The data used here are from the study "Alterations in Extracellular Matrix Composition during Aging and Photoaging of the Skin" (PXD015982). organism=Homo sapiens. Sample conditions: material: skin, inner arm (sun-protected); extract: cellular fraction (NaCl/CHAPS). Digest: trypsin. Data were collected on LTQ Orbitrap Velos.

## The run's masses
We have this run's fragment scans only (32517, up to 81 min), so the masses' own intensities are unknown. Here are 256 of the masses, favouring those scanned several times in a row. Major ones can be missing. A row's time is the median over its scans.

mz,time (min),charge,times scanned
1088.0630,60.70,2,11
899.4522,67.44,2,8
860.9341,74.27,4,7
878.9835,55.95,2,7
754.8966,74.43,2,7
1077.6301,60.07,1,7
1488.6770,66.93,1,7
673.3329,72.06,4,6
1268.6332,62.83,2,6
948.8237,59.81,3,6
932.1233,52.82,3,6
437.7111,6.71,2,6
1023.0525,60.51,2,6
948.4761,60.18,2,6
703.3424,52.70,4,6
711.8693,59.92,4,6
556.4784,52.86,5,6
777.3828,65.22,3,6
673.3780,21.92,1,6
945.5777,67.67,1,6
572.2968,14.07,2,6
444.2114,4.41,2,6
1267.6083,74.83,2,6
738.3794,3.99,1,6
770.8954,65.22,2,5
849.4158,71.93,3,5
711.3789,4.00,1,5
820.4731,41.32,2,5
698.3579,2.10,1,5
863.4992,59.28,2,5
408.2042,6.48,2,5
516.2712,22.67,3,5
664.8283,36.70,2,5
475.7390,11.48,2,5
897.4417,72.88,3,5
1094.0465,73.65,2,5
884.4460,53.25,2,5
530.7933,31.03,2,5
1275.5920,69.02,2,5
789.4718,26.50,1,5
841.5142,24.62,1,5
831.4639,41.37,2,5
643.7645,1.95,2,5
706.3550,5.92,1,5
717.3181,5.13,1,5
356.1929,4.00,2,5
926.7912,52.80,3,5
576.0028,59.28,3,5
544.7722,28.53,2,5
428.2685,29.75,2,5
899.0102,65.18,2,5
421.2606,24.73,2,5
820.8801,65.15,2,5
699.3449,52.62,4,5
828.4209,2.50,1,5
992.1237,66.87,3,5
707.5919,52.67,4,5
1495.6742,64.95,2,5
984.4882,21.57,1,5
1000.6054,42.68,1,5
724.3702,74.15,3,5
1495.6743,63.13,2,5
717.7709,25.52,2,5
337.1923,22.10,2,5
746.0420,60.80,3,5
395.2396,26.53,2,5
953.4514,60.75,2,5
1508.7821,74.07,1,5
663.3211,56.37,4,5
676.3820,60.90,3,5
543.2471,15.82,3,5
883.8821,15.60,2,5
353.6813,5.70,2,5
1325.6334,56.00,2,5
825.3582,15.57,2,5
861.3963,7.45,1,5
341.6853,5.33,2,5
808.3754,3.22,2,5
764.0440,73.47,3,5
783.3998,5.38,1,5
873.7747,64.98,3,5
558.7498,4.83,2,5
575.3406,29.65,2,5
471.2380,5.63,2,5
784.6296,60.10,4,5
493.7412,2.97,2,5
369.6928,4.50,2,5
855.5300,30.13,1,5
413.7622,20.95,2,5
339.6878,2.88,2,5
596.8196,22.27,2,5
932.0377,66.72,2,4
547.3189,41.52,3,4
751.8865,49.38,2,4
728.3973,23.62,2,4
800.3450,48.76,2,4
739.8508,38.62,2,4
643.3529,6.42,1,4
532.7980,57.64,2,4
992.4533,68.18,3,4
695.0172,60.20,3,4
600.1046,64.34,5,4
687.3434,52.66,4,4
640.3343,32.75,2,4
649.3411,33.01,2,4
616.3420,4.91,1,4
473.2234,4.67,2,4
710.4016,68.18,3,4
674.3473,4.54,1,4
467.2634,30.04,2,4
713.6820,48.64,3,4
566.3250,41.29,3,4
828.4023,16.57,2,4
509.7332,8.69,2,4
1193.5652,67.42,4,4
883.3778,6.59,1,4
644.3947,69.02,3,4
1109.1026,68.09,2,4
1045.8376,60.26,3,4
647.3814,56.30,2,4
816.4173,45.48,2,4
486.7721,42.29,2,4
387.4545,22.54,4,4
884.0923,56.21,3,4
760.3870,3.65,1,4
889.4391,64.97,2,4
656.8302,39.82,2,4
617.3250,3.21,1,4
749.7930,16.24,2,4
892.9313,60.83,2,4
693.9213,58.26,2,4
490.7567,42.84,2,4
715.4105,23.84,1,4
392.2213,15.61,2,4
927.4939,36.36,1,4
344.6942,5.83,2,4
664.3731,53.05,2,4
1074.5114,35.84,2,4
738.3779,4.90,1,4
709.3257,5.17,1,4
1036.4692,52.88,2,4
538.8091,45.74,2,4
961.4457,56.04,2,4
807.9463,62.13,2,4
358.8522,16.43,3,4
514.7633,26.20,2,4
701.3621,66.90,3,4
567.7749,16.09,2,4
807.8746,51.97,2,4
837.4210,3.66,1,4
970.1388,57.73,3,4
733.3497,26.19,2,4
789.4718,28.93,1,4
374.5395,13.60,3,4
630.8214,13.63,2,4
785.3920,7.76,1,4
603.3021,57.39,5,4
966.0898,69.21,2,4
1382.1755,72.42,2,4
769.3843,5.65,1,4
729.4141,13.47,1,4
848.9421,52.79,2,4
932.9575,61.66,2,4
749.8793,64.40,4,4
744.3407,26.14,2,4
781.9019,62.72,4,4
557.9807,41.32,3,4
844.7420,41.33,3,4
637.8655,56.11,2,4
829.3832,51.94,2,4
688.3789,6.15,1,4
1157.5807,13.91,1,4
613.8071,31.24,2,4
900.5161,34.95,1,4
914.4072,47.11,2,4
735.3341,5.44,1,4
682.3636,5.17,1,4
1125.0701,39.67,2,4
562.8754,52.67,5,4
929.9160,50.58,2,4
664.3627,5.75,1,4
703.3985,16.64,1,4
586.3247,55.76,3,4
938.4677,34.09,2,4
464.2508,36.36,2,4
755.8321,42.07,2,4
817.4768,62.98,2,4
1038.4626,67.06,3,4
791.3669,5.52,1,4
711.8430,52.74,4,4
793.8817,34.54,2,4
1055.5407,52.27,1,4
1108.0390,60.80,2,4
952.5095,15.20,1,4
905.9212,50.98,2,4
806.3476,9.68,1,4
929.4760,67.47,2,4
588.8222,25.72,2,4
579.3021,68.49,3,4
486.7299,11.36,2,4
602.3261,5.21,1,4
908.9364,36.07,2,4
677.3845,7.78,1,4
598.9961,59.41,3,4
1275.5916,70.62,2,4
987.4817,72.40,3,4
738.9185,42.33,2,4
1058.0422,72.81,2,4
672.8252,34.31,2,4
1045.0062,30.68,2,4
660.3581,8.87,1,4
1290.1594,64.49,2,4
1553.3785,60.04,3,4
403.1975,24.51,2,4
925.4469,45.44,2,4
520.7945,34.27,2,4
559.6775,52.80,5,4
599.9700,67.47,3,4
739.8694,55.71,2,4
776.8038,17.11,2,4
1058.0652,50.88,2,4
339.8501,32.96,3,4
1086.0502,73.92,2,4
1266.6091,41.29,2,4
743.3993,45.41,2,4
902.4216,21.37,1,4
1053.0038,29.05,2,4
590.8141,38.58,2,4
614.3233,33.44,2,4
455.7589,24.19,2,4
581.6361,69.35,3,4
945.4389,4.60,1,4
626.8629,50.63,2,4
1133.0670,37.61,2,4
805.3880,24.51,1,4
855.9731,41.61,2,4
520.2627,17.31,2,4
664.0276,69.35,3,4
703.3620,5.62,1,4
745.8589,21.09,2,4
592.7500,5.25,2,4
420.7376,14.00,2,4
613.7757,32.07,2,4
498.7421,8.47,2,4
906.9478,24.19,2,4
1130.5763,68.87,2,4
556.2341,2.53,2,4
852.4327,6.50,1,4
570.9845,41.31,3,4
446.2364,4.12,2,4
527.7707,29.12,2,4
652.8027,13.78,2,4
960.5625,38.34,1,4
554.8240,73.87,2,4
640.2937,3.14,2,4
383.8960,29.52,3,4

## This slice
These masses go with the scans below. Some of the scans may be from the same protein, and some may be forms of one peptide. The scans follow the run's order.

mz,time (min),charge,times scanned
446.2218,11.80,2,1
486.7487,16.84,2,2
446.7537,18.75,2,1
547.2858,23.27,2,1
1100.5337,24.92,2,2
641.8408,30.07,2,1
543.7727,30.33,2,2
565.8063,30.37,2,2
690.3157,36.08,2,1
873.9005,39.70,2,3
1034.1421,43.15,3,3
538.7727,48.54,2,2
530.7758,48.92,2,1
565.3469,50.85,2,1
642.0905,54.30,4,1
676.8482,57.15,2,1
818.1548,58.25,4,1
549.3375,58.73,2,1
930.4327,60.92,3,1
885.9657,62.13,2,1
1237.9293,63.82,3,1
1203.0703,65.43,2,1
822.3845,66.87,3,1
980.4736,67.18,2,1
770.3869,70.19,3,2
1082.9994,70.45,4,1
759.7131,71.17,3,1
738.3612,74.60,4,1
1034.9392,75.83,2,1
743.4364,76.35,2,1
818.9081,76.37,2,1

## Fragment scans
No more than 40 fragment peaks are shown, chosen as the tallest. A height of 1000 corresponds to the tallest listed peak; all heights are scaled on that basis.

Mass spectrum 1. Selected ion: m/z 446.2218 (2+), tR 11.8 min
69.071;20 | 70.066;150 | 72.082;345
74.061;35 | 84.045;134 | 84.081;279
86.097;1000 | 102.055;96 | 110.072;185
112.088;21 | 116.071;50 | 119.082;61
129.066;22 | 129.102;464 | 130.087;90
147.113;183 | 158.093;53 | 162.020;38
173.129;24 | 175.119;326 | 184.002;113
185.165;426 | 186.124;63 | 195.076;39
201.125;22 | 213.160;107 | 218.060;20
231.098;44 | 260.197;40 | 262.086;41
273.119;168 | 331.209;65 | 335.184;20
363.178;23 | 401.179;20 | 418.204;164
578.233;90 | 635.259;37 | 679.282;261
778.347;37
Identified fragments: 72.08 immonium V, 74.06 immonium T, 86.10 immonium L/I, 112.09 immonium R-NH3, 129.07 int. GA, 158.09 y1-NH3+, 173.13 int. VT-CO, 175.12 y1+, 185.17 a2+, 201.13 int. VT, 213.16 b2+, 218.06 int. C[Carbamidomethyl]G, 262.09 int. TC[Carbamidomethyl], 273.12 y2-NH3+, 401.18 y4-NH3+, 418.20 y4+, 578.23 y5+, 679.28 y6+, 778.35 y7+
Peptide matches:
- IVTC[Carbamidomethyl]GADR (near certain, 99%)

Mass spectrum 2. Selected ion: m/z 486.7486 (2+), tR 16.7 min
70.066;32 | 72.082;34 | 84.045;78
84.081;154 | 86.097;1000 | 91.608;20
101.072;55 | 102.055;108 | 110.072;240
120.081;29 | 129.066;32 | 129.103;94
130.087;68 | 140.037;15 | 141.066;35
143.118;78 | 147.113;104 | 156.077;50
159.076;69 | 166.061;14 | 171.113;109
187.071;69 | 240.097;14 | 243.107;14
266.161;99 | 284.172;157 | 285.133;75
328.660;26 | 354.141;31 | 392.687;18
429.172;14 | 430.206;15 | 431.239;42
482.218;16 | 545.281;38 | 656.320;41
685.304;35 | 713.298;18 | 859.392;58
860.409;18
Identified fragments: 84.05 immonium E-H2O, 84.08 immonium K-NH3, 86.10 immonium L/I, 101.07 immonium Q, 102.06 immonium E, 110.07 immonium H, 120.08 immonium F, 129.10 y1-H2O+, 130.09 y1-NH3+, 143.12 a2+, 147.11 y1+, 159.08 int. GE-CO, 171.11 b2+, 187.07 int. GE, 243.11 int. QN, 266.16 y2-H2O+, 284.17 y2+, 285.13 int. FH, 328.66 y5-NH3++, 392.69 y6-H2O++, 429.17 int. GEQN, 430.21 y7++, 431.24 y3+, 545.28 y4+, 656.32 y5-NH3+
Peptide matches:
- LGEQNFHK (near certain, 99%)

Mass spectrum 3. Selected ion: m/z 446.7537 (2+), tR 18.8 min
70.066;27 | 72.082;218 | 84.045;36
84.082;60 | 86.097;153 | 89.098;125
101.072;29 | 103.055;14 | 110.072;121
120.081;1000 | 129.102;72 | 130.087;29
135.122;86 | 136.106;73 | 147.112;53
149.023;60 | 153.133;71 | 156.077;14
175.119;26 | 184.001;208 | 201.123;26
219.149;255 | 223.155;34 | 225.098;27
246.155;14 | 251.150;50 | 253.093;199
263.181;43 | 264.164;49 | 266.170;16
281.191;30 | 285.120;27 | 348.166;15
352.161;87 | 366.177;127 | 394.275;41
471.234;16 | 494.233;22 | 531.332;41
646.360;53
Identified fragments: nothing assigned
Peptide matches: no reliable match

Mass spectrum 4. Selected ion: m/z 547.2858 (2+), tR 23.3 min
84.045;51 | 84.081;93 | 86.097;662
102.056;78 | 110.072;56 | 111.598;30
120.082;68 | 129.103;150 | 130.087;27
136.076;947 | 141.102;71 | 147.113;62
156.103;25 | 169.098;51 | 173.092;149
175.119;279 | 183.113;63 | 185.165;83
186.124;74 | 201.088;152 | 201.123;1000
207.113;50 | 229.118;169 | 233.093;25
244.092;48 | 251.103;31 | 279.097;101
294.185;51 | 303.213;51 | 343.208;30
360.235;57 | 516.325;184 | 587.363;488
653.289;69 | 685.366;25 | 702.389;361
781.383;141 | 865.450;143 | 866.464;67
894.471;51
Identified fragments: 86.10 immonium L/I, 136.08 immonium Y, 175.12 y1+, 201.12 a2+, 229.12 b2+, 244.09 int. DAG, 251.10 int. YD-CO, 279.10 int. YD, 294.19 y5++, 343.21 y2-NH3+, 360.24 y2+, 516.33 y4+, 587.36 y5+, 685.37 y6-NH3+, 702.39 y6+, 865.45 y7+
Peptide matches:
- DLYDAGVK[Carbamidomethyl]R (likely, 75%)
- anything else (long shot, 25%)

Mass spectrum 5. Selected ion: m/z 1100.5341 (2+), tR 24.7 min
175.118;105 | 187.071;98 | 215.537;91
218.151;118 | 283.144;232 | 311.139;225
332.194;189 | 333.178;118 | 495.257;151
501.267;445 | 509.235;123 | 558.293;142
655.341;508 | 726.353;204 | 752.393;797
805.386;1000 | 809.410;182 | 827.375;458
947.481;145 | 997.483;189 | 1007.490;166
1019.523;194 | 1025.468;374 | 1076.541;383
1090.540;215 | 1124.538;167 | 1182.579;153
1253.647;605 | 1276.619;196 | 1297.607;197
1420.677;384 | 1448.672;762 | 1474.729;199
Identified fragments: 187.07 b2+, 333.18 y3+, 501.27 y5+, 509.24 int. PGPAGE, 558.29 y6+, 655.34 y7+, 726.35 b8+, 752.39 y8+, 809.41 y9+, 1007.49 y22++, 1019.52 y11+, 1025.47 b11+, 1076.54 y12+, 1124.54 b12+, 1420.68 a16+, 1448.67 b16+, 1474.73 y16+
Peptide matches:
- GETGPAGRP[Oxidation]GEVGPP[Oxidation]GPPGPAGEK (long shot, 35%)
- anything else (likely, 65%)

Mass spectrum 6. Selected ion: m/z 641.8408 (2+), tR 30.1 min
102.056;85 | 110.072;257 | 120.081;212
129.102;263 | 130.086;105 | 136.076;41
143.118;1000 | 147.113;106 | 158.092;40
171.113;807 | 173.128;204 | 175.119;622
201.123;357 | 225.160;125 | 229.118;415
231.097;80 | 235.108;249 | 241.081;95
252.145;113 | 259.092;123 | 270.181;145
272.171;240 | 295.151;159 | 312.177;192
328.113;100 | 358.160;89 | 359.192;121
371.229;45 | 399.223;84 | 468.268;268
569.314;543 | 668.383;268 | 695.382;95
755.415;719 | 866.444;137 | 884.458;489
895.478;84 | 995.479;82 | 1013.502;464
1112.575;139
Identified fragments: 102.06 immonium E, 110.07 immonium H, 143.12 a2+, 158.09 y1-NH3+, 171.11 b2+, 173.13 int. VT-CO, 175.12 y1+, 201.12 int. VT, 229.12 int. VE, 231.10 int. EE-CO, 241.08 int. EE-H2O, 259.09 int. EE, 270.18 b3+, 295.15 y2-NH3+, 312.18 y2+, 358.16 int. VEE, 371.23 a4+, 399.22 b4+, 468.27 y4+, 569.31 y5+, 668.38 y6+, 755.42 y7+, 866.44 y8-H2O+, 884.46 y8+, 1013.50 y9+, 1112.58 y10+
Peptide matches:
- GIVEESVTGVHR (near certain, 99%)

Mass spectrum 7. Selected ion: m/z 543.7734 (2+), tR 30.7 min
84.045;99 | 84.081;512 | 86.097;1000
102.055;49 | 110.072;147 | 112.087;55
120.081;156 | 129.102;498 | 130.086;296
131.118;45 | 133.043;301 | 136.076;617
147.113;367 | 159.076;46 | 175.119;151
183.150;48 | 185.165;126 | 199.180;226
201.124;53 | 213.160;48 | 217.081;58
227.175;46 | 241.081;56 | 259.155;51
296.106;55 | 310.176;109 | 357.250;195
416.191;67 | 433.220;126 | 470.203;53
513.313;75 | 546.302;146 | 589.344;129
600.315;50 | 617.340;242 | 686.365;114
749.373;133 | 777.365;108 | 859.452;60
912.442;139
Identified fragments: 84.05 immonium E-H2O, 84.08 immonium K-NH3, 86.10 immonium L/I, 102.06 immonium E, 112.09 immonium R-NH3, 120.08 immonium F, 129.10 y1-H2O+, 130.09 y1-NH3+, 133.04 immonium C(cam), 136.08 immonium Y, 147.11 y1+, 310.18 y2+, 416.19 b3-NH3+, 433.22 b3+, 470.20 y3+, 546.30 b4+, 589.34 a5+, 600.32 b5-NH3+, 617.34 b5+, 749.37 a6+, 777.37 b6+
Peptide matches:
- RFEIAC[Carbamidomethyl]YK (near certain, 99%)

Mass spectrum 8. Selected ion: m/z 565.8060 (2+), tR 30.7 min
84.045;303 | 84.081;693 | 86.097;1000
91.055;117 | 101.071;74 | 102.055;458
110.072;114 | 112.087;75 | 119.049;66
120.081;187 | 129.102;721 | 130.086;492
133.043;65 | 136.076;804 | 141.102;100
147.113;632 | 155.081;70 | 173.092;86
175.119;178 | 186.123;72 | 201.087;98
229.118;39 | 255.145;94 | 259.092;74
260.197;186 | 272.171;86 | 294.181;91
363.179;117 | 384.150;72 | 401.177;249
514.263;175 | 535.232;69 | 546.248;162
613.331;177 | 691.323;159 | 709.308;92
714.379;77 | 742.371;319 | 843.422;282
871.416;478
Identified fragments: 84.05 immonium E-H2O, 84.08 immonium K-NH3, 86.10 immonium L/I, 102.06 immonium E, 112.09 immonium R-NH3, 129.10 y1-H2O+, 130.09 y1-NH3+, 147.11 y1+, 229.12 int. DL, 259.09 int. EE, 260.20 y2+, 363.18 b6-NH3++, 384.15 b3-NH3+, 401.18 b3+, 514.26 b4+, 613.33 b5+, 714.38 a6+, 742.37 b6+, 843.42 a7+, 871.42 b7+
Peptide matches:
- REDLVEEIK (near certain, 99%)

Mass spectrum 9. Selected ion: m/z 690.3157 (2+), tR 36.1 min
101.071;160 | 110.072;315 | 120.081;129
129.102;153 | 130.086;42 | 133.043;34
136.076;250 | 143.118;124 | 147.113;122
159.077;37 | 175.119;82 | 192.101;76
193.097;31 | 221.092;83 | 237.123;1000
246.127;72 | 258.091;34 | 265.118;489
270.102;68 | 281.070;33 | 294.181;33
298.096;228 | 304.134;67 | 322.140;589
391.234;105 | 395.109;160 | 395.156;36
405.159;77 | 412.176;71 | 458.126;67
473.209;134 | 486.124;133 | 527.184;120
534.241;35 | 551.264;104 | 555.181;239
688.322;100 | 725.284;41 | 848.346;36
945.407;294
Identified fragments: 110.07 immonium H, 120.08 immonium F, 129.10 y1-H2O+, 130.09 y1-NH3+, 133.04 immonium C(cam), 136.08 immonium Y, 147.11 y1+, 193.10 int. YG-CO, 221.09 int. YG, 237.12 a2+, 258.09 int. PC[Carbamidomethyl], 265.12 b2+, 270.10 int. C[Carbamidomethyl]H-CO, 294.18 y2+, 298.10 int. C[Carbamidomethyl]H, 322.14 b3+, 391.23 y3+, 405.16 int. C[Carbamidomethyl]PF, 458.13 int. C[Carbamidomethyl]HC[Carbamidomethyl], 473.21 y7++, 534.24 y4-NH3+, 551.26 y4+, 555.18 int. PC[Carbamidomethyl]HC[Carbamidomethyl], 688.32 y5+, 848.35 y6+, 945.41 y7+
Peptide matches:
- TYGLPC[Carbamidomethyl]HC[Carbamidomethyl]PFK (near certain, 99%)

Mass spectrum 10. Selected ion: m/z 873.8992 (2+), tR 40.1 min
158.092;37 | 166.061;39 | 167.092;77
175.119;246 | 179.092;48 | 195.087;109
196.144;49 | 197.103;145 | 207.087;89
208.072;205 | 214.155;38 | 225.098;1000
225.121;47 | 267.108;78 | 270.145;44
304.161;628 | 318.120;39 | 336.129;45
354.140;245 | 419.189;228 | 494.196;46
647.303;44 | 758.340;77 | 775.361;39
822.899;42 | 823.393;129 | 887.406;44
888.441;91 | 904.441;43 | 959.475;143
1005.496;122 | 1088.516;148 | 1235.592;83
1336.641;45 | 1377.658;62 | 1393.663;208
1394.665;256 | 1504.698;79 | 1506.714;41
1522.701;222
Identified fragments: 158.09 y1-NH3+, 175.12 y1+, 197.10 a2+, 207.09 b2-H2O+, 225.10 b2+, 267.11 int. HE, 304.16 y2+, 336.13 b3-H2O+, 354.14 b3+, 419.19 y3+, 494.20 b5-H2O+, 647.30 y5+, 758.34 y6-NH3+, 775.36 y6+, 888.44 y7+, 959.48 y8+, 1088.52 y9+, 1235.59 y10+, 1336.64 y11+, 1393.66 y12+, 1394.67 y12+ isotope, 1504.70 y13-H2O+, 1522.70 y13+
Peptide matches:
- SHEGTFEAIQLDDER (near certain, 99%)

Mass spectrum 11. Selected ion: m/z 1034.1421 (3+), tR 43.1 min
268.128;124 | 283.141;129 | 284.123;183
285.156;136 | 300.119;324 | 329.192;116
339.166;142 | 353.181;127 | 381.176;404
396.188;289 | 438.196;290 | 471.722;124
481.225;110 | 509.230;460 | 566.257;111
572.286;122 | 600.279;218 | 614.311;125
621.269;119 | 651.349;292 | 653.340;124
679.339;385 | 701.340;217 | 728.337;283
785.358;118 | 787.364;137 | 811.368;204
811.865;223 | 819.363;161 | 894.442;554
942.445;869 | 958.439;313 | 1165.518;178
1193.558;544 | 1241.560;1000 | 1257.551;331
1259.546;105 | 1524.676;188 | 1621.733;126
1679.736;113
Identified fragments: 268.13 int. P[Oxidation]GP, 283.14 int. GPQ, 284.12 int. PGE, 300.12 int. GEP[Oxidation], 329.19 y3+, 339.17 int. PP[Oxidation]GA, 381.18 int. P[Oxidation]GPP[Oxidation], 396.19 int. P[Oxidation]GPQ, 438.20 int. P[Oxidation]GPP[Oxidation]G, 471.72 y10++, 600.28 int. P[Oxidation]GPQGF, 614.31 y6+, 651.35 a8+, 679.34 b8+, 701.34 y7+, 819.36 y17++, 942.45 y10+, 1241.56 y13+, 1524.68 y16+
Peptide matches:
- GLP[Oxidation]GPP[Oxidation]GAP[Oxidation]GPQGFQGP[Oxidation]PGEP[Oxidation]GEP[Oxidation]GASGPMGPR (long shot, 30%)
- anything else (likely, 70%)

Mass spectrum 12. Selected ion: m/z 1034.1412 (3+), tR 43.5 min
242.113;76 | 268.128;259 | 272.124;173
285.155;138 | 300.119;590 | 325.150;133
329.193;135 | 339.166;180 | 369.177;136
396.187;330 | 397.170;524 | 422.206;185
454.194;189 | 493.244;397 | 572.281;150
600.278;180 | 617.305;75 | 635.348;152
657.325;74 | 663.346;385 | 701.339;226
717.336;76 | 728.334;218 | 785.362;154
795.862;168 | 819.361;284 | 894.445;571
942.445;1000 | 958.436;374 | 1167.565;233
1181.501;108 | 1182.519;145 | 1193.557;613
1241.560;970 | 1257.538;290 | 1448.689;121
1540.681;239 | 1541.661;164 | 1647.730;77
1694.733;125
Identified fragments: 242.11 int. GAP[Oxidation], 268.13 int. P[Oxidation]GP, 300.12 int. P[Oxidation]GE, 325.15 int. GPP[Oxidation]G, 329.19 y3+, 339.17 int. PGAP[Oxidation], 396.19 int. QGPP[Oxidation], 397.17 int. PP[Oxidation]GE, 422.21 int. P[Oxidation]GPPG, 493.24 int. P[Oxidation]GPPGA, 635.35 a8+, 663.35 b8+, 701.34 y7+, 819.36 y17++, 942.45 y10+, 1241.56 y13+, 1540.68 y16+, 1694.73 y18+
Peptide matches:
- GLP[Oxidation]GPPGAP[Oxidation]GP[Oxidation]QGFQGPP[Oxidation]GEP[Oxidation]GEP[Oxidation]GASGPMGPR (long shot, 35%)
- anything else (likely, 65%)

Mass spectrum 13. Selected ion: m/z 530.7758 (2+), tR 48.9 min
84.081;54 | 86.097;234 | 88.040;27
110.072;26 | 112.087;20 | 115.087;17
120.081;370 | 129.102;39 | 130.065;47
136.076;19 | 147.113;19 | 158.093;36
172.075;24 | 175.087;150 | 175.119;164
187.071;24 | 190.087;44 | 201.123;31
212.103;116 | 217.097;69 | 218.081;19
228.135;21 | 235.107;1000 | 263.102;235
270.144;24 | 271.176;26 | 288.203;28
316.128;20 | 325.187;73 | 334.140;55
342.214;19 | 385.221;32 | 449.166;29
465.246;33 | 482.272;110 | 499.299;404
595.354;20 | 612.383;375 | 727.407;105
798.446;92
Identified fragments: 86.10 immonium L/I, 88.04 a1+, 112.09 immonium R-NH3, 120.08 immonium F, 158.09 y1-NH3+, 175.12 y1+, 187.07 int. AD, 212.10 int. PN, 228.14 int. NL, 235.11 a2+, 263.10 b2+, 271.18 y2-NH3+, 288.20 y2+, 316.13 b3-H2O+, 325.19 int. IPN, 334.14 b3+, 385.22 y3-NH3+, 449.17 b4+, 482.27 y4-NH3+, 499.30 y4+, 595.35 y5-NH3+, 612.38 y5+, 727.41 y6+, 798.45 y7+
Peptide matches:
- DFADIPNLR (near certain, 99%)

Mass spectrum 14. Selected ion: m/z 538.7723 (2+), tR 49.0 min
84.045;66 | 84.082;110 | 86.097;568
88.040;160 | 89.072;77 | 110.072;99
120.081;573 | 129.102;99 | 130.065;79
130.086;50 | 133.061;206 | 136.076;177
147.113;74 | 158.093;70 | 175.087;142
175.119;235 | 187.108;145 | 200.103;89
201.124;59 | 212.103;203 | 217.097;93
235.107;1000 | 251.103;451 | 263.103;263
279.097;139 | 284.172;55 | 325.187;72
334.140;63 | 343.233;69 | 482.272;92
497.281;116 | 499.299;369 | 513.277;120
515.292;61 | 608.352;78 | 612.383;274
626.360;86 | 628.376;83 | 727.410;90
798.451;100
Identified fragments: nothing assigned
Peptide matches: unidentified

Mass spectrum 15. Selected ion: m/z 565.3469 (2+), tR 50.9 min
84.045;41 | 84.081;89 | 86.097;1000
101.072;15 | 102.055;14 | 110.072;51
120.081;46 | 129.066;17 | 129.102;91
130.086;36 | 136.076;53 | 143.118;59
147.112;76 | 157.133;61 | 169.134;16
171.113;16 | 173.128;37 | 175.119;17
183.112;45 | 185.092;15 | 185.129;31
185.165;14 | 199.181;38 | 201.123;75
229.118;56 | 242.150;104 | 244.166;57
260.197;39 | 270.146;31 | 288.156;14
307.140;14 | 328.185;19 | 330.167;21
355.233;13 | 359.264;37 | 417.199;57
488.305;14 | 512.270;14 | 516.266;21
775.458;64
Identified fragments: 84.05 immonium E-H2O, 84.08 immonium K-NH3, 86.10 immonium L/I, 101.07 a2+, 102.06 immonium E, 129.07 b2+, 129.10 y1-H2O+, 130.09 y1-NH3+, 143.12 int. GI-CO, 147.11 y1+, 171.11 int. GI, 173.13 int. IS-CO, 183.11 int. IS-H2O, 201.12 int. IS, 229.12 int. VE, 242.15 b3+, 260.20 y2+, 270.15 int. STV-H2O, 288.16 int. STV, 328.19 int. VEV, 330.17 int. TVE, 355.23 b4+, 359.26 y3+, 417.20 int. STVE, 488.31 y4+, 775.46 y7+
Peptide matches:
- AGIISTVEVLK (near certain, 99%)

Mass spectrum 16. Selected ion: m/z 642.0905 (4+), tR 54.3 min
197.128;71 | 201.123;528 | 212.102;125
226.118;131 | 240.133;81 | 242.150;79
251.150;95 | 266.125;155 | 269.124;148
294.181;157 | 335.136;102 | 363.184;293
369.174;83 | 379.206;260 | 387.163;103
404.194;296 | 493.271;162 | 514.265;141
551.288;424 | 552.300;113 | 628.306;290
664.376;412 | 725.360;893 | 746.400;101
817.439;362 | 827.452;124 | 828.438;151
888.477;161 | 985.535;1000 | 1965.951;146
Identified fragments: 269.12 int. PNG, 294.18 y2+, 335.14 int. NGY, 363.18 y6++, 379.21 int. IHQ, 514.27 y4+, 551.29 b5+, 628.31 y5+, 664.38 b6+, 725.36 y6+
Peptide matches:
- TAIHQLYLDSNKIETIPNGYFK (very likely, 90%)

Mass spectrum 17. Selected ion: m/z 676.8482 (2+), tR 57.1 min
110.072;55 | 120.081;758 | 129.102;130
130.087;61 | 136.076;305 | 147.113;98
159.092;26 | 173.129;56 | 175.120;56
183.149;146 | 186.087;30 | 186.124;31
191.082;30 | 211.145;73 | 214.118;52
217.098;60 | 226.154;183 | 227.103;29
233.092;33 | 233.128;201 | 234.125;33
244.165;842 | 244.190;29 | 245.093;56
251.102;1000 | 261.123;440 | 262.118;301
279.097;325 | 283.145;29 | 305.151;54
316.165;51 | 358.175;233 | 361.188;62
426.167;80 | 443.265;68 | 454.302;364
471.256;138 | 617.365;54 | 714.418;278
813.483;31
Identified fragments: 120.08 immonium F, 129.10 y1-H2O+, 130.09 y1-NH3+, 136.08 immonium Y, 147.11 y1+, 183.15 int. PL-CO, 186.12 int. NV-CO, 211.15 int. PL, 214.12 int. NV, 226.15 y2-H2O+, 233.13 int. PY-CO, 234.13 int. FN-CO, 244.17 y2+, 251.10 a2+, 261.12 int. PY, 262.12 int. FN, 279.10 b2+, 358.18 int. PYP, 361.19 int. FNV, 426.17 b3+, 454.30 y4+, 471.26 int. PYPL, 617.37 y5+, 714.42 y6+, 813.48 y7+
Peptide matches:
- DYFNVPYPLPK (near certain, 99%)

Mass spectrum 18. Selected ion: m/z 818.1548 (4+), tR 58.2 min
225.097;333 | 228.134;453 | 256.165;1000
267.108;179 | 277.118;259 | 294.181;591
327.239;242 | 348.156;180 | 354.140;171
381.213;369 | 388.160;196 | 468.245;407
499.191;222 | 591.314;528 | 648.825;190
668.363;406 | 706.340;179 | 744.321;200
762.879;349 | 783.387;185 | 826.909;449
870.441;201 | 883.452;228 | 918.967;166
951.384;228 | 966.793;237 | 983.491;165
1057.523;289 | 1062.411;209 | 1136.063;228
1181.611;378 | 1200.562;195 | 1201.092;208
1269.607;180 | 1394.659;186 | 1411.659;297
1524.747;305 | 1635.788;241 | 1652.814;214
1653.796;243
Identified fragments: 225.10 int. SH, 228.13 int. VQ, 256.17 b3+, 267.11 int. HE, 277.12 int. FE, 294.18 y2+, 348.16 int. FEA, 354.14 int. SHE, 381.21 y3+, 388.16 int. YSH, 468.25 y4+, 591.31 y10++, 648.83 y11++, 668.36 y6+, 706.34 y12++, 762.88 y13++, 783.39 y7+, 826.91 y14++, 870.44 b8+, 883.45 y15++, 918.97 y16++, 983.49 y17++, 1057.52 y28+++, 1136.06 y20++, 1181.61 y10+, 1394.66 y12-NH3+, 1411.66 y12+, 1524.75 y13+, 1635.79 y14-NH3+, 1652.81 y14+
Peptide matches:
- VGVVQYSHEGTFEAIQLDDERIDSLSSFK (near certain, 99%)

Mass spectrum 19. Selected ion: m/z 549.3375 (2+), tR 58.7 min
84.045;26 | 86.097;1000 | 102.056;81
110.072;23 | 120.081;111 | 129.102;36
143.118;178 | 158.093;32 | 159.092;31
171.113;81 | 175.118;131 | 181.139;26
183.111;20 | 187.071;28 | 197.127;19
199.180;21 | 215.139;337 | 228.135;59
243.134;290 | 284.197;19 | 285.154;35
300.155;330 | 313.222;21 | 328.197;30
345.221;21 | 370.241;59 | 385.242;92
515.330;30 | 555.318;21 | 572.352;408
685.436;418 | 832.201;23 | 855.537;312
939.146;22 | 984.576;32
Identified fragments: 84.05 immonium E-H2O, 86.10 immonium L/I, 102.06 immonium E, 143.12 int. GI-CO, 158.09 y1-NH3+, 171.11 int. GI, 175.12 y1+, 187.07 int. EG, 215.14 a2+, 228.14 int. LGG, 243.13 b2+, 284.20 int. GIL, 285.15 int. GGLG, 300.16 b3+, 328.20 y3-NH3+, 345.22 y3+, 515.33 y5+, 555.32 y6-NH3+, 572.35 y6+, 685.44 y7+, 855.54 y9+, 984.58 y10+
Peptide matches:
- LEGILGGLGLR (near certain, 99%)

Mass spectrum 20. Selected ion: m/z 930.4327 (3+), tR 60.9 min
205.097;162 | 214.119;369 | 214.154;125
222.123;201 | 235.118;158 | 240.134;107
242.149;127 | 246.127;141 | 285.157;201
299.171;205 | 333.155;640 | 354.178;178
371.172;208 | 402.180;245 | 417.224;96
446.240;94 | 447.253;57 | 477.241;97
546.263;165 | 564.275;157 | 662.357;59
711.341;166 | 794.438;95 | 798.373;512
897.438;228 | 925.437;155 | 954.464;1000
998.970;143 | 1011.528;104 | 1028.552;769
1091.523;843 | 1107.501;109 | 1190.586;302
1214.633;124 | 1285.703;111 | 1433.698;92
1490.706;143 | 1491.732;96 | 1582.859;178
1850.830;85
Identified fragments: 205.10 b2+, 214.15 int. QL-CO, 242.15 int. QL, 299.17 int. GQL, 333.16 b3+, 402.18 int. TGGW, 446.24 b4+, 477.24 y5+, 546.26 y11++, 564.28 y6+, 711.34 y7+, 798.37 y8+, 897.44 y9+, 925.44 y20++, 954.46 y10+, 998.97 y21++, 1091.52 y11+, 1190.59 y12+, 1433.70 y14+, 1490.71 y15+
Peptide matches:
- FGQLMSEFGGSGTGGWVHGVSFSASGSR (near certain, 99%)

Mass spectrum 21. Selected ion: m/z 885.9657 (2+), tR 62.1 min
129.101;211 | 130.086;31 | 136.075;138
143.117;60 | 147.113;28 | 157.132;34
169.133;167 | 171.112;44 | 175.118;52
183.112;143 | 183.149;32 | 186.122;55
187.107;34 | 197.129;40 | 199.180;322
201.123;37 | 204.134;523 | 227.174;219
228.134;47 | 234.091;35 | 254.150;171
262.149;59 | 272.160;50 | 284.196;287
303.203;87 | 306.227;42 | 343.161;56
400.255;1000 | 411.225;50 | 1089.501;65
Identified fragments: 129.10 y1-H2O+, 130.09 y1-NH3+, 143.12 int. LG-CO, 147.11 y1+, 169.13 int. PV-CO, 171.11 int. LG, 186.12 y2-H2O+, 187.11 y2-NH3+, 197.13 int. PV, 199.18 a2+, 204.13 y2+, 227.17 b2+, 228.13 int. GLG, 254.15 int. PVG, 284.20 b3+, 303.20 y3+, 343.16 int. GLGD, 400.26 y4+
Peptide matches:
- ILGLGDLGC[Carbamidomethyl]NGMGIPVGK (very likely, 90%)

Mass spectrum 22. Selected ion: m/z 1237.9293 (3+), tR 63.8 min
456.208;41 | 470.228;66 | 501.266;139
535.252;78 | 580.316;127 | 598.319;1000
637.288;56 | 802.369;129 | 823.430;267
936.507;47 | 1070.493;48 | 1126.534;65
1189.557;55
Identified fragments: nothing assigned
Peptide matches: unknown

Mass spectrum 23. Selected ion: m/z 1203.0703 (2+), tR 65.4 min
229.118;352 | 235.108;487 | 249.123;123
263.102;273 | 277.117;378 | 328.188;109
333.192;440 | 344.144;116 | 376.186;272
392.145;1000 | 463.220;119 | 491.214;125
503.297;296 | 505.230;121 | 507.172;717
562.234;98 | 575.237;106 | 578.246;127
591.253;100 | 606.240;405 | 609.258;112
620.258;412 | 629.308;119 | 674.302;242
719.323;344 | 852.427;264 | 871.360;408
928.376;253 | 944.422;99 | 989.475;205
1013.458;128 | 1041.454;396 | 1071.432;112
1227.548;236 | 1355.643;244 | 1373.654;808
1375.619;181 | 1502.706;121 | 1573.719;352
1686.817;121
Identified fragments: 229.12 b2+, 328.19 int. DVI, 333.19 y2+, 344.14 int. EDV, 376.19 b3+, 392.15 int. DFE, 491.21 int. FEDV, 503.30 y4+, 505.23 b4+, 507.17 int. DFED, 609.26 int. PEGTHS, 620.26 b5+, 719.32 b6+, 852.43 y7+, 989.48 y8+, 1355.64 y12-H2O+, 1373.65 y12+, 1502.71 y13+, 1573.72 y14+, 1686.82 y15+
Peptide matches:
- IDFEDVIAEPEGTHSFDGIWK (near certain, 99%)

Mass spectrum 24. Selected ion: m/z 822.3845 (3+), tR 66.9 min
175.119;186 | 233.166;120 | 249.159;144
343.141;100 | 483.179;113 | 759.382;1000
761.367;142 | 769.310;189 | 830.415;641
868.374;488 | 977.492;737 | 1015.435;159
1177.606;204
Identified fragments: 175.12 y1+, 483.18 b4+, 759.38 y6+, 769.31 b7+, 830.42 y7+, 868.37 b8+, 977.49 y8+, 1015.44 b9+, 1177.61 y10+
Peptide matches:
- NC[Carbamidomethyl]HAGTQVFLC[Carbamidomethyl]SLFAPVC[Carbamidomethyl]LDR (very likely, 90%)

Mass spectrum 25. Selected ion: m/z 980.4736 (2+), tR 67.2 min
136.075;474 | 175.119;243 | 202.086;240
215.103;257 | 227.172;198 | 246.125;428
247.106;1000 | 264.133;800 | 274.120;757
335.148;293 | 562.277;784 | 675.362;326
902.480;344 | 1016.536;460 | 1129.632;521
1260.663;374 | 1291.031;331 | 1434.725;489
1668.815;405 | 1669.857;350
Identified fragments: 136.08 immonium Y, 175.12 y1+, 264.13 a2+, 274.12 b2-H2O+, 335.15 y2+, 562.28 y4+, 675.36 y5+, 902.48 y7+, 1016.54 y8+, 1129.63 y9+, 1260.66 y10+, 1434.73 y12+, 1668.82 y14+
Peptide matches:
- QYFSSSMLNNIINLC[Carbamidomethyl]R (near certain, 99%)

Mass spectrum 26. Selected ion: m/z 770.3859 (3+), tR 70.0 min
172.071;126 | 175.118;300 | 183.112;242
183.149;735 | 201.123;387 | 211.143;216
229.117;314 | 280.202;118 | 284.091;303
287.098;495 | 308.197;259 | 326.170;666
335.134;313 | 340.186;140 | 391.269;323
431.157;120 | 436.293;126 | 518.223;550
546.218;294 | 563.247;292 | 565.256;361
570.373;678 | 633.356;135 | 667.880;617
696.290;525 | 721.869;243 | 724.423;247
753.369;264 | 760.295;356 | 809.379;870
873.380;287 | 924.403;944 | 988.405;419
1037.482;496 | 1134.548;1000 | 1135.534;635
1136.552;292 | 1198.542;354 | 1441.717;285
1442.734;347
Identified fragments: 175.12 y1+, 201.12 a2+, 229.12 b2+, 287.10 int. DGN, 308.20 int. PPI, 326.17 int. PLD, 335.13 int. GNY, 436.29 int. LKPP, 546.22 b5-NH3+, 563.25 b5+, 565.26 y4-CH4SO+, 696.29 y5-CH4SO+, 753.37 y12++, 760.30 y5+, 809.38 y6-CH4SO+, 873.38 y6+, 924.40 y7-CH4SO+, 988.41 y7+, 1134.55 y9-CH4SO+, 1198.54 y9+
Peptide matches:
- LDGNYLKPPIPLDLMM[Oxidation]C[Carbamidomethyl]FR (toss-up, 55%)
- LDGNYLKPPIPLDLM[Oxidation]MC[Carbamidomethyl]FR (long shot, 35%)

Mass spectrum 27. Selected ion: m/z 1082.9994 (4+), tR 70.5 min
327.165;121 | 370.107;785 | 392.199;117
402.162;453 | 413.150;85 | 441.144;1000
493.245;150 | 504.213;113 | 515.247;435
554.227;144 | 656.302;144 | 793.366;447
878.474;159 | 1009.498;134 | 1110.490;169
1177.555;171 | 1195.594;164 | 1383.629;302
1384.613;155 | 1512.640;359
Identified fragments: 327.17 int. PQT, 392.20 y4+, 402.16 b4+, 493.25 y5+, 504.21 int. EC[Carbamidomethyl]LT, 515.25 b5+, 656.30 y6+, 793.37 y7+, 1110.49 y10+, 1512.64 y13+
Peptide matches:
- DTANLFPQTSLTLHMWPDTEGTFNVEC[Carbamidomethyl]LTTDHYTGGMK (toss-up, 60%)
- anything else (toss-up, 40%)

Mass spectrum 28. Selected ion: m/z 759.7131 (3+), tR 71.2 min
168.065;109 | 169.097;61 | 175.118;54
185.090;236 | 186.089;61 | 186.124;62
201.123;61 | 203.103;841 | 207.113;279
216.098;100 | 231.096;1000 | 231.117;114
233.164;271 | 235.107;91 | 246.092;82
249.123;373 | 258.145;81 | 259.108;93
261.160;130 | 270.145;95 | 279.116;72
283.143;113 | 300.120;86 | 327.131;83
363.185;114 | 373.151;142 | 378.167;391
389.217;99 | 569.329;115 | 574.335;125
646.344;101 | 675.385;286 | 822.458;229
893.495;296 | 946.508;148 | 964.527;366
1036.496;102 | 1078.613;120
Identified fragments: 201.12 int. LS, 203.10 a2+, 216.10 int. NT, 231.10 b2+, 233.16 int. FL-CO, 246.09 int. MN, 249.12 int. FT, 258.15 y2-NH3+, 261.16 int. FL, 279.12 int. FM, 378.17 b3+, 389.22 y3+, 574.34 y4+, 675.39 y5+, 822.46 y6+, 893.50 y7+, 946.51 y8-H2O+, 964.53 y8+
Peptide matches:
- TEFLSFMNTELAAFTK[Carbamidomethyl]NQK (toss-up, 40%)
- anything else (toss-up, 60%)

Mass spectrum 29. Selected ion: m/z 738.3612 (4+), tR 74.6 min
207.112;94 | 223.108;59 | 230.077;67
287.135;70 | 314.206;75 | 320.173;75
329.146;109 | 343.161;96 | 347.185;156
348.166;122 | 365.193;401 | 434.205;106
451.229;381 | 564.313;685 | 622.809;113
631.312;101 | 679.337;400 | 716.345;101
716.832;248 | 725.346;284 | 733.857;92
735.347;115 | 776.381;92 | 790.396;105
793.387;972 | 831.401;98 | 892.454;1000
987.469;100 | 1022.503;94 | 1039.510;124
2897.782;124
Identified fragments: 230.08 int. ND, 287.14 y2-NH3+, 329.15 int. VND, 343.16 int. NDI, 347.19 b3-H2O+, 348.17 b3-NH3+, 365.19 b3+, 434.21 y3-NH3+, 451.23 y3+, 564.31 y4+, 631.31 b12-NH3++, 679.34 y5+, 725.35 b14-NH3++, 733.86 b14++, 735.35 b7+, 790.40 b15++, 793.39 y6+, 831.40 b8-NH3+, 892.45 y7+, 1022.50 b10+, 1039.51 y8+
Peptide matches:
- QVHPDTGISSK[Carbamidomethyl]AMGIMNSFVNDIFER (long shot, 35%)
- anything else (likely, 65%)

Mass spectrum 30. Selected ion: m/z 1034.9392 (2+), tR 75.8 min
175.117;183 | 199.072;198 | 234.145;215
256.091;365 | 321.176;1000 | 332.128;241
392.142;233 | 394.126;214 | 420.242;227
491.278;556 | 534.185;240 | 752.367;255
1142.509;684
Identified fragments: 234.15 y2+, 256.09 b3-H2O+, 321.18 y3+, 332.13 int. MEA, 392.14 int. DEF, 394.13 int. YDD, 420.24 y4+, 491.28 y5+, 534.19 b5-H2O+, 1142.51 y10+
Peptide matches:
- GSEYDDFLDEFMEAVSSK (very likely, 90%)

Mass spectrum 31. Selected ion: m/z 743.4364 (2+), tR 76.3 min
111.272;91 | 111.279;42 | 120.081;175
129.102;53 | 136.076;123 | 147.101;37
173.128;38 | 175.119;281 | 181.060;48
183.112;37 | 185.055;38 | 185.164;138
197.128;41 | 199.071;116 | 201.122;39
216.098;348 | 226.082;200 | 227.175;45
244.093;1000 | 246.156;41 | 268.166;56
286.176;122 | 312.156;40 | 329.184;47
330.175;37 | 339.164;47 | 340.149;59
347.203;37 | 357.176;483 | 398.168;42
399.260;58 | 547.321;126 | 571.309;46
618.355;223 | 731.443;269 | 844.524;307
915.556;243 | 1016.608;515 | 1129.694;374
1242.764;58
Identified fragments: 173.13 int. SL-CO, 175.12 y1+, 183.11 int. SL-H2O, 201.12 int. SL, 216.10 a2+, 226.08 b2-H2O+, 227.18 int. IL, 244.09 b2+, 246.16 y2+, 268.17 int. LTA-H2O, 286.18 int. LTA, 329.18 a3+, 330.18 y3-NH3+, 339.16 b3-H2O+, 340.15 b3-NH3+, 347.20 y3+, 357.18 b3+, 399.26 int. ILTA, 547.32 y5+, 571.31 b5+, 618.36 y6+, 731.44 y7+, 844.52 y8+, 915.56 y9+, 1016.61 y10+, 1129.69 y11+
Peptide matches:
- NEILTAILASLTAR (near certain, 99%)

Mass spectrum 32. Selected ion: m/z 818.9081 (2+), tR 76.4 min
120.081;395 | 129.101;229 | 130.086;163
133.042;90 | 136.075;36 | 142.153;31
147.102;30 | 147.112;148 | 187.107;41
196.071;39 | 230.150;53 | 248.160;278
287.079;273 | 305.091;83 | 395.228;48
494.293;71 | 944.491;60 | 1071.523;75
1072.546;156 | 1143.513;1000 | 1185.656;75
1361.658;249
Identified fragments: 120.08 immonium F, 129.10 y1-H2O+, 130.09 y1-NH3+, 133.04 immonium C(cam), 147.11 y1+, 230.15 y2-H2O+, 248.16 y2+, 287.08 b3-H2O+, 305.09 b3+, 395.23 y3+, 494.29 y4+, 944.49 y8+, 1072.55 y9+, 1143.51 b10+, 1185.66 y10+
Peptide matches:
- GSC[Carbamidomethyl]FIQTLVDVFTK with a sodium ion in place of a proton (+21.982 Da) (unlocalised) (very likely, 90%)

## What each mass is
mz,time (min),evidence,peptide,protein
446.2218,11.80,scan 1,IVTC[Carbamidomethyl]GADR,ARPC1A
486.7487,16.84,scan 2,LGEQNFHK,COL6A2
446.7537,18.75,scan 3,unassigned,-
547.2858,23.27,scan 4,DLYDAGVK[Carbamidomethyl]R (uncertain),"ANXA2 (or a close relative), if the peptide is right"
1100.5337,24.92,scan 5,GETGPAGRP[Oxidation]GEVGPP[Oxidation]GPPGPAGEK (only a guess),"COL1A1, if the peptide is right"
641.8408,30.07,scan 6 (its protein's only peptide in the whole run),GIVEESVTGVHR,AHCYL2 (or a close relative) (rests on one peptide)
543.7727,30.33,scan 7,RFEIAC[Carbamidomethyl]YK,SBDS
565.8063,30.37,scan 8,REDLVEEIK,HARS1
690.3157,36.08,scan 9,TYGLPC[Carbamidomethyl]HC[Carbamidomethyl]PFK,GM2A
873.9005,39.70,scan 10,SHEGTFEAIQLDDER,COL6A2
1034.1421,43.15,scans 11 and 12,GLP[Oxidation]GPPGAP[Oxidation]GP[Oxidation]QGFQGPP[Oxidation]GEP[Oxidation]GEP[Oxidation]GASGPMGPR (only a guess),"COL1A1, if the peptide is right"
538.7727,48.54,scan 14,unassigned,-
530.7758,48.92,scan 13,DFADIPNLR,OGN
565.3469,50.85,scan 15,AGIISTVEVLK,NPEPPS
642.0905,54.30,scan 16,TAIHQLYLDSNKIETIPNGYFK,PRELP
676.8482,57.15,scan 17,DYFNVPYPLPK,NPEPPS (or a close relative)
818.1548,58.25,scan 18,VGVVQYSHEGTFEAIQLDDERIDSLSSFK,COL6A2
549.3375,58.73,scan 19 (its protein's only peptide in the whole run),LEGILGGLGLR,HDHD3 (rests on one peptide)
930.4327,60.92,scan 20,FGQLMSEFGGSGTGGWVHGVSFSASGSR,ARPC1A
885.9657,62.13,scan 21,ILGLGDLGC[Carbamidomethyl]NGMGIPVGK,ME1
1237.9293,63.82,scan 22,unassigned,-
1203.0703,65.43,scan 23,IDFEDVIAEPEGTHSFDGIWK,CAV1
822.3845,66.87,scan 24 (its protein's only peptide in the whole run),NC[Carbamidomethyl]HAGTQVFLC[Carbamidomethyl]SLFAPVC[Carbamidomethyl]LDR,SFRP1 (rests on one peptide)
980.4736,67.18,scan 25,QYFSSSMLNNIINLC[Carbamidomethyl]R,PKP1
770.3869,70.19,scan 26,LDGNYLKPPIPLDLMM[Oxidation]C[Carbamidomethyl]FR (site uncertain),PRELP
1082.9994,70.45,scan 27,DTANLFPQTSLTLHMWPDTEGTFNVEC[Carbamidomethyl]LTTDHYTGGMK (uncertain),"CP, if the peptide is right"
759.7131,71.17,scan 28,TEFLSFMNTELAAFTK[Carbamidomethyl]NQK (only a guess),"S100A11, if the peptide is right"
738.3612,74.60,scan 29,QVHPDTGISSK[Carbamidomethyl]AMGIMNSFVNDIFER (only a guess),"H2BC5 (or a close relative), if the peptide is right"
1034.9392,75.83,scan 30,GSEYDDFLDEFMEAVSSK,ME1
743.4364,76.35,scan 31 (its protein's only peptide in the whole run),NEILTAILASLTAR,FTO (rests on one peptide)
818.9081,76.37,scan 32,"GSC[Carbamidomethyl]FIQTLVDVFTK plus a sodium ion in place of a proton (+21.982 Da), site not determined",CASP14

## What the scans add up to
- Scans 1 and 20: 2 peptides of Actin-related protein 2/3 complex subunit 1A (ARPC1A, Q92747). These scans cover residues 67-74 and 191-218 of its 370 residues.
- Scans 2, 10 and 18: 3 peptides of Collagen alpha-2(VI) chain (COL6A2, P12110). These scans cover residues 660-688 and 844-851 of its 1019 residues.
- Scans 15 and 17: 2 peptides of Puromycin-sensitive aminopeptidase (NPEPPS, P55786). These scans cover residues 294-304 and 628-638 of its 919 residues. 1 of the peptides could also come from a close relative.
- Scans 16 and 26: 2 peptides of Prolargin (PRELP, P51888). These scans cover residues 242-263 and 357-375 of its 382 residues.
- Scans 21 and 30: 2 peptides of NADP-dependent malic enzyme (ME1, P48163). These scans cover residues 156-173 and 218-235 of its 572 residues.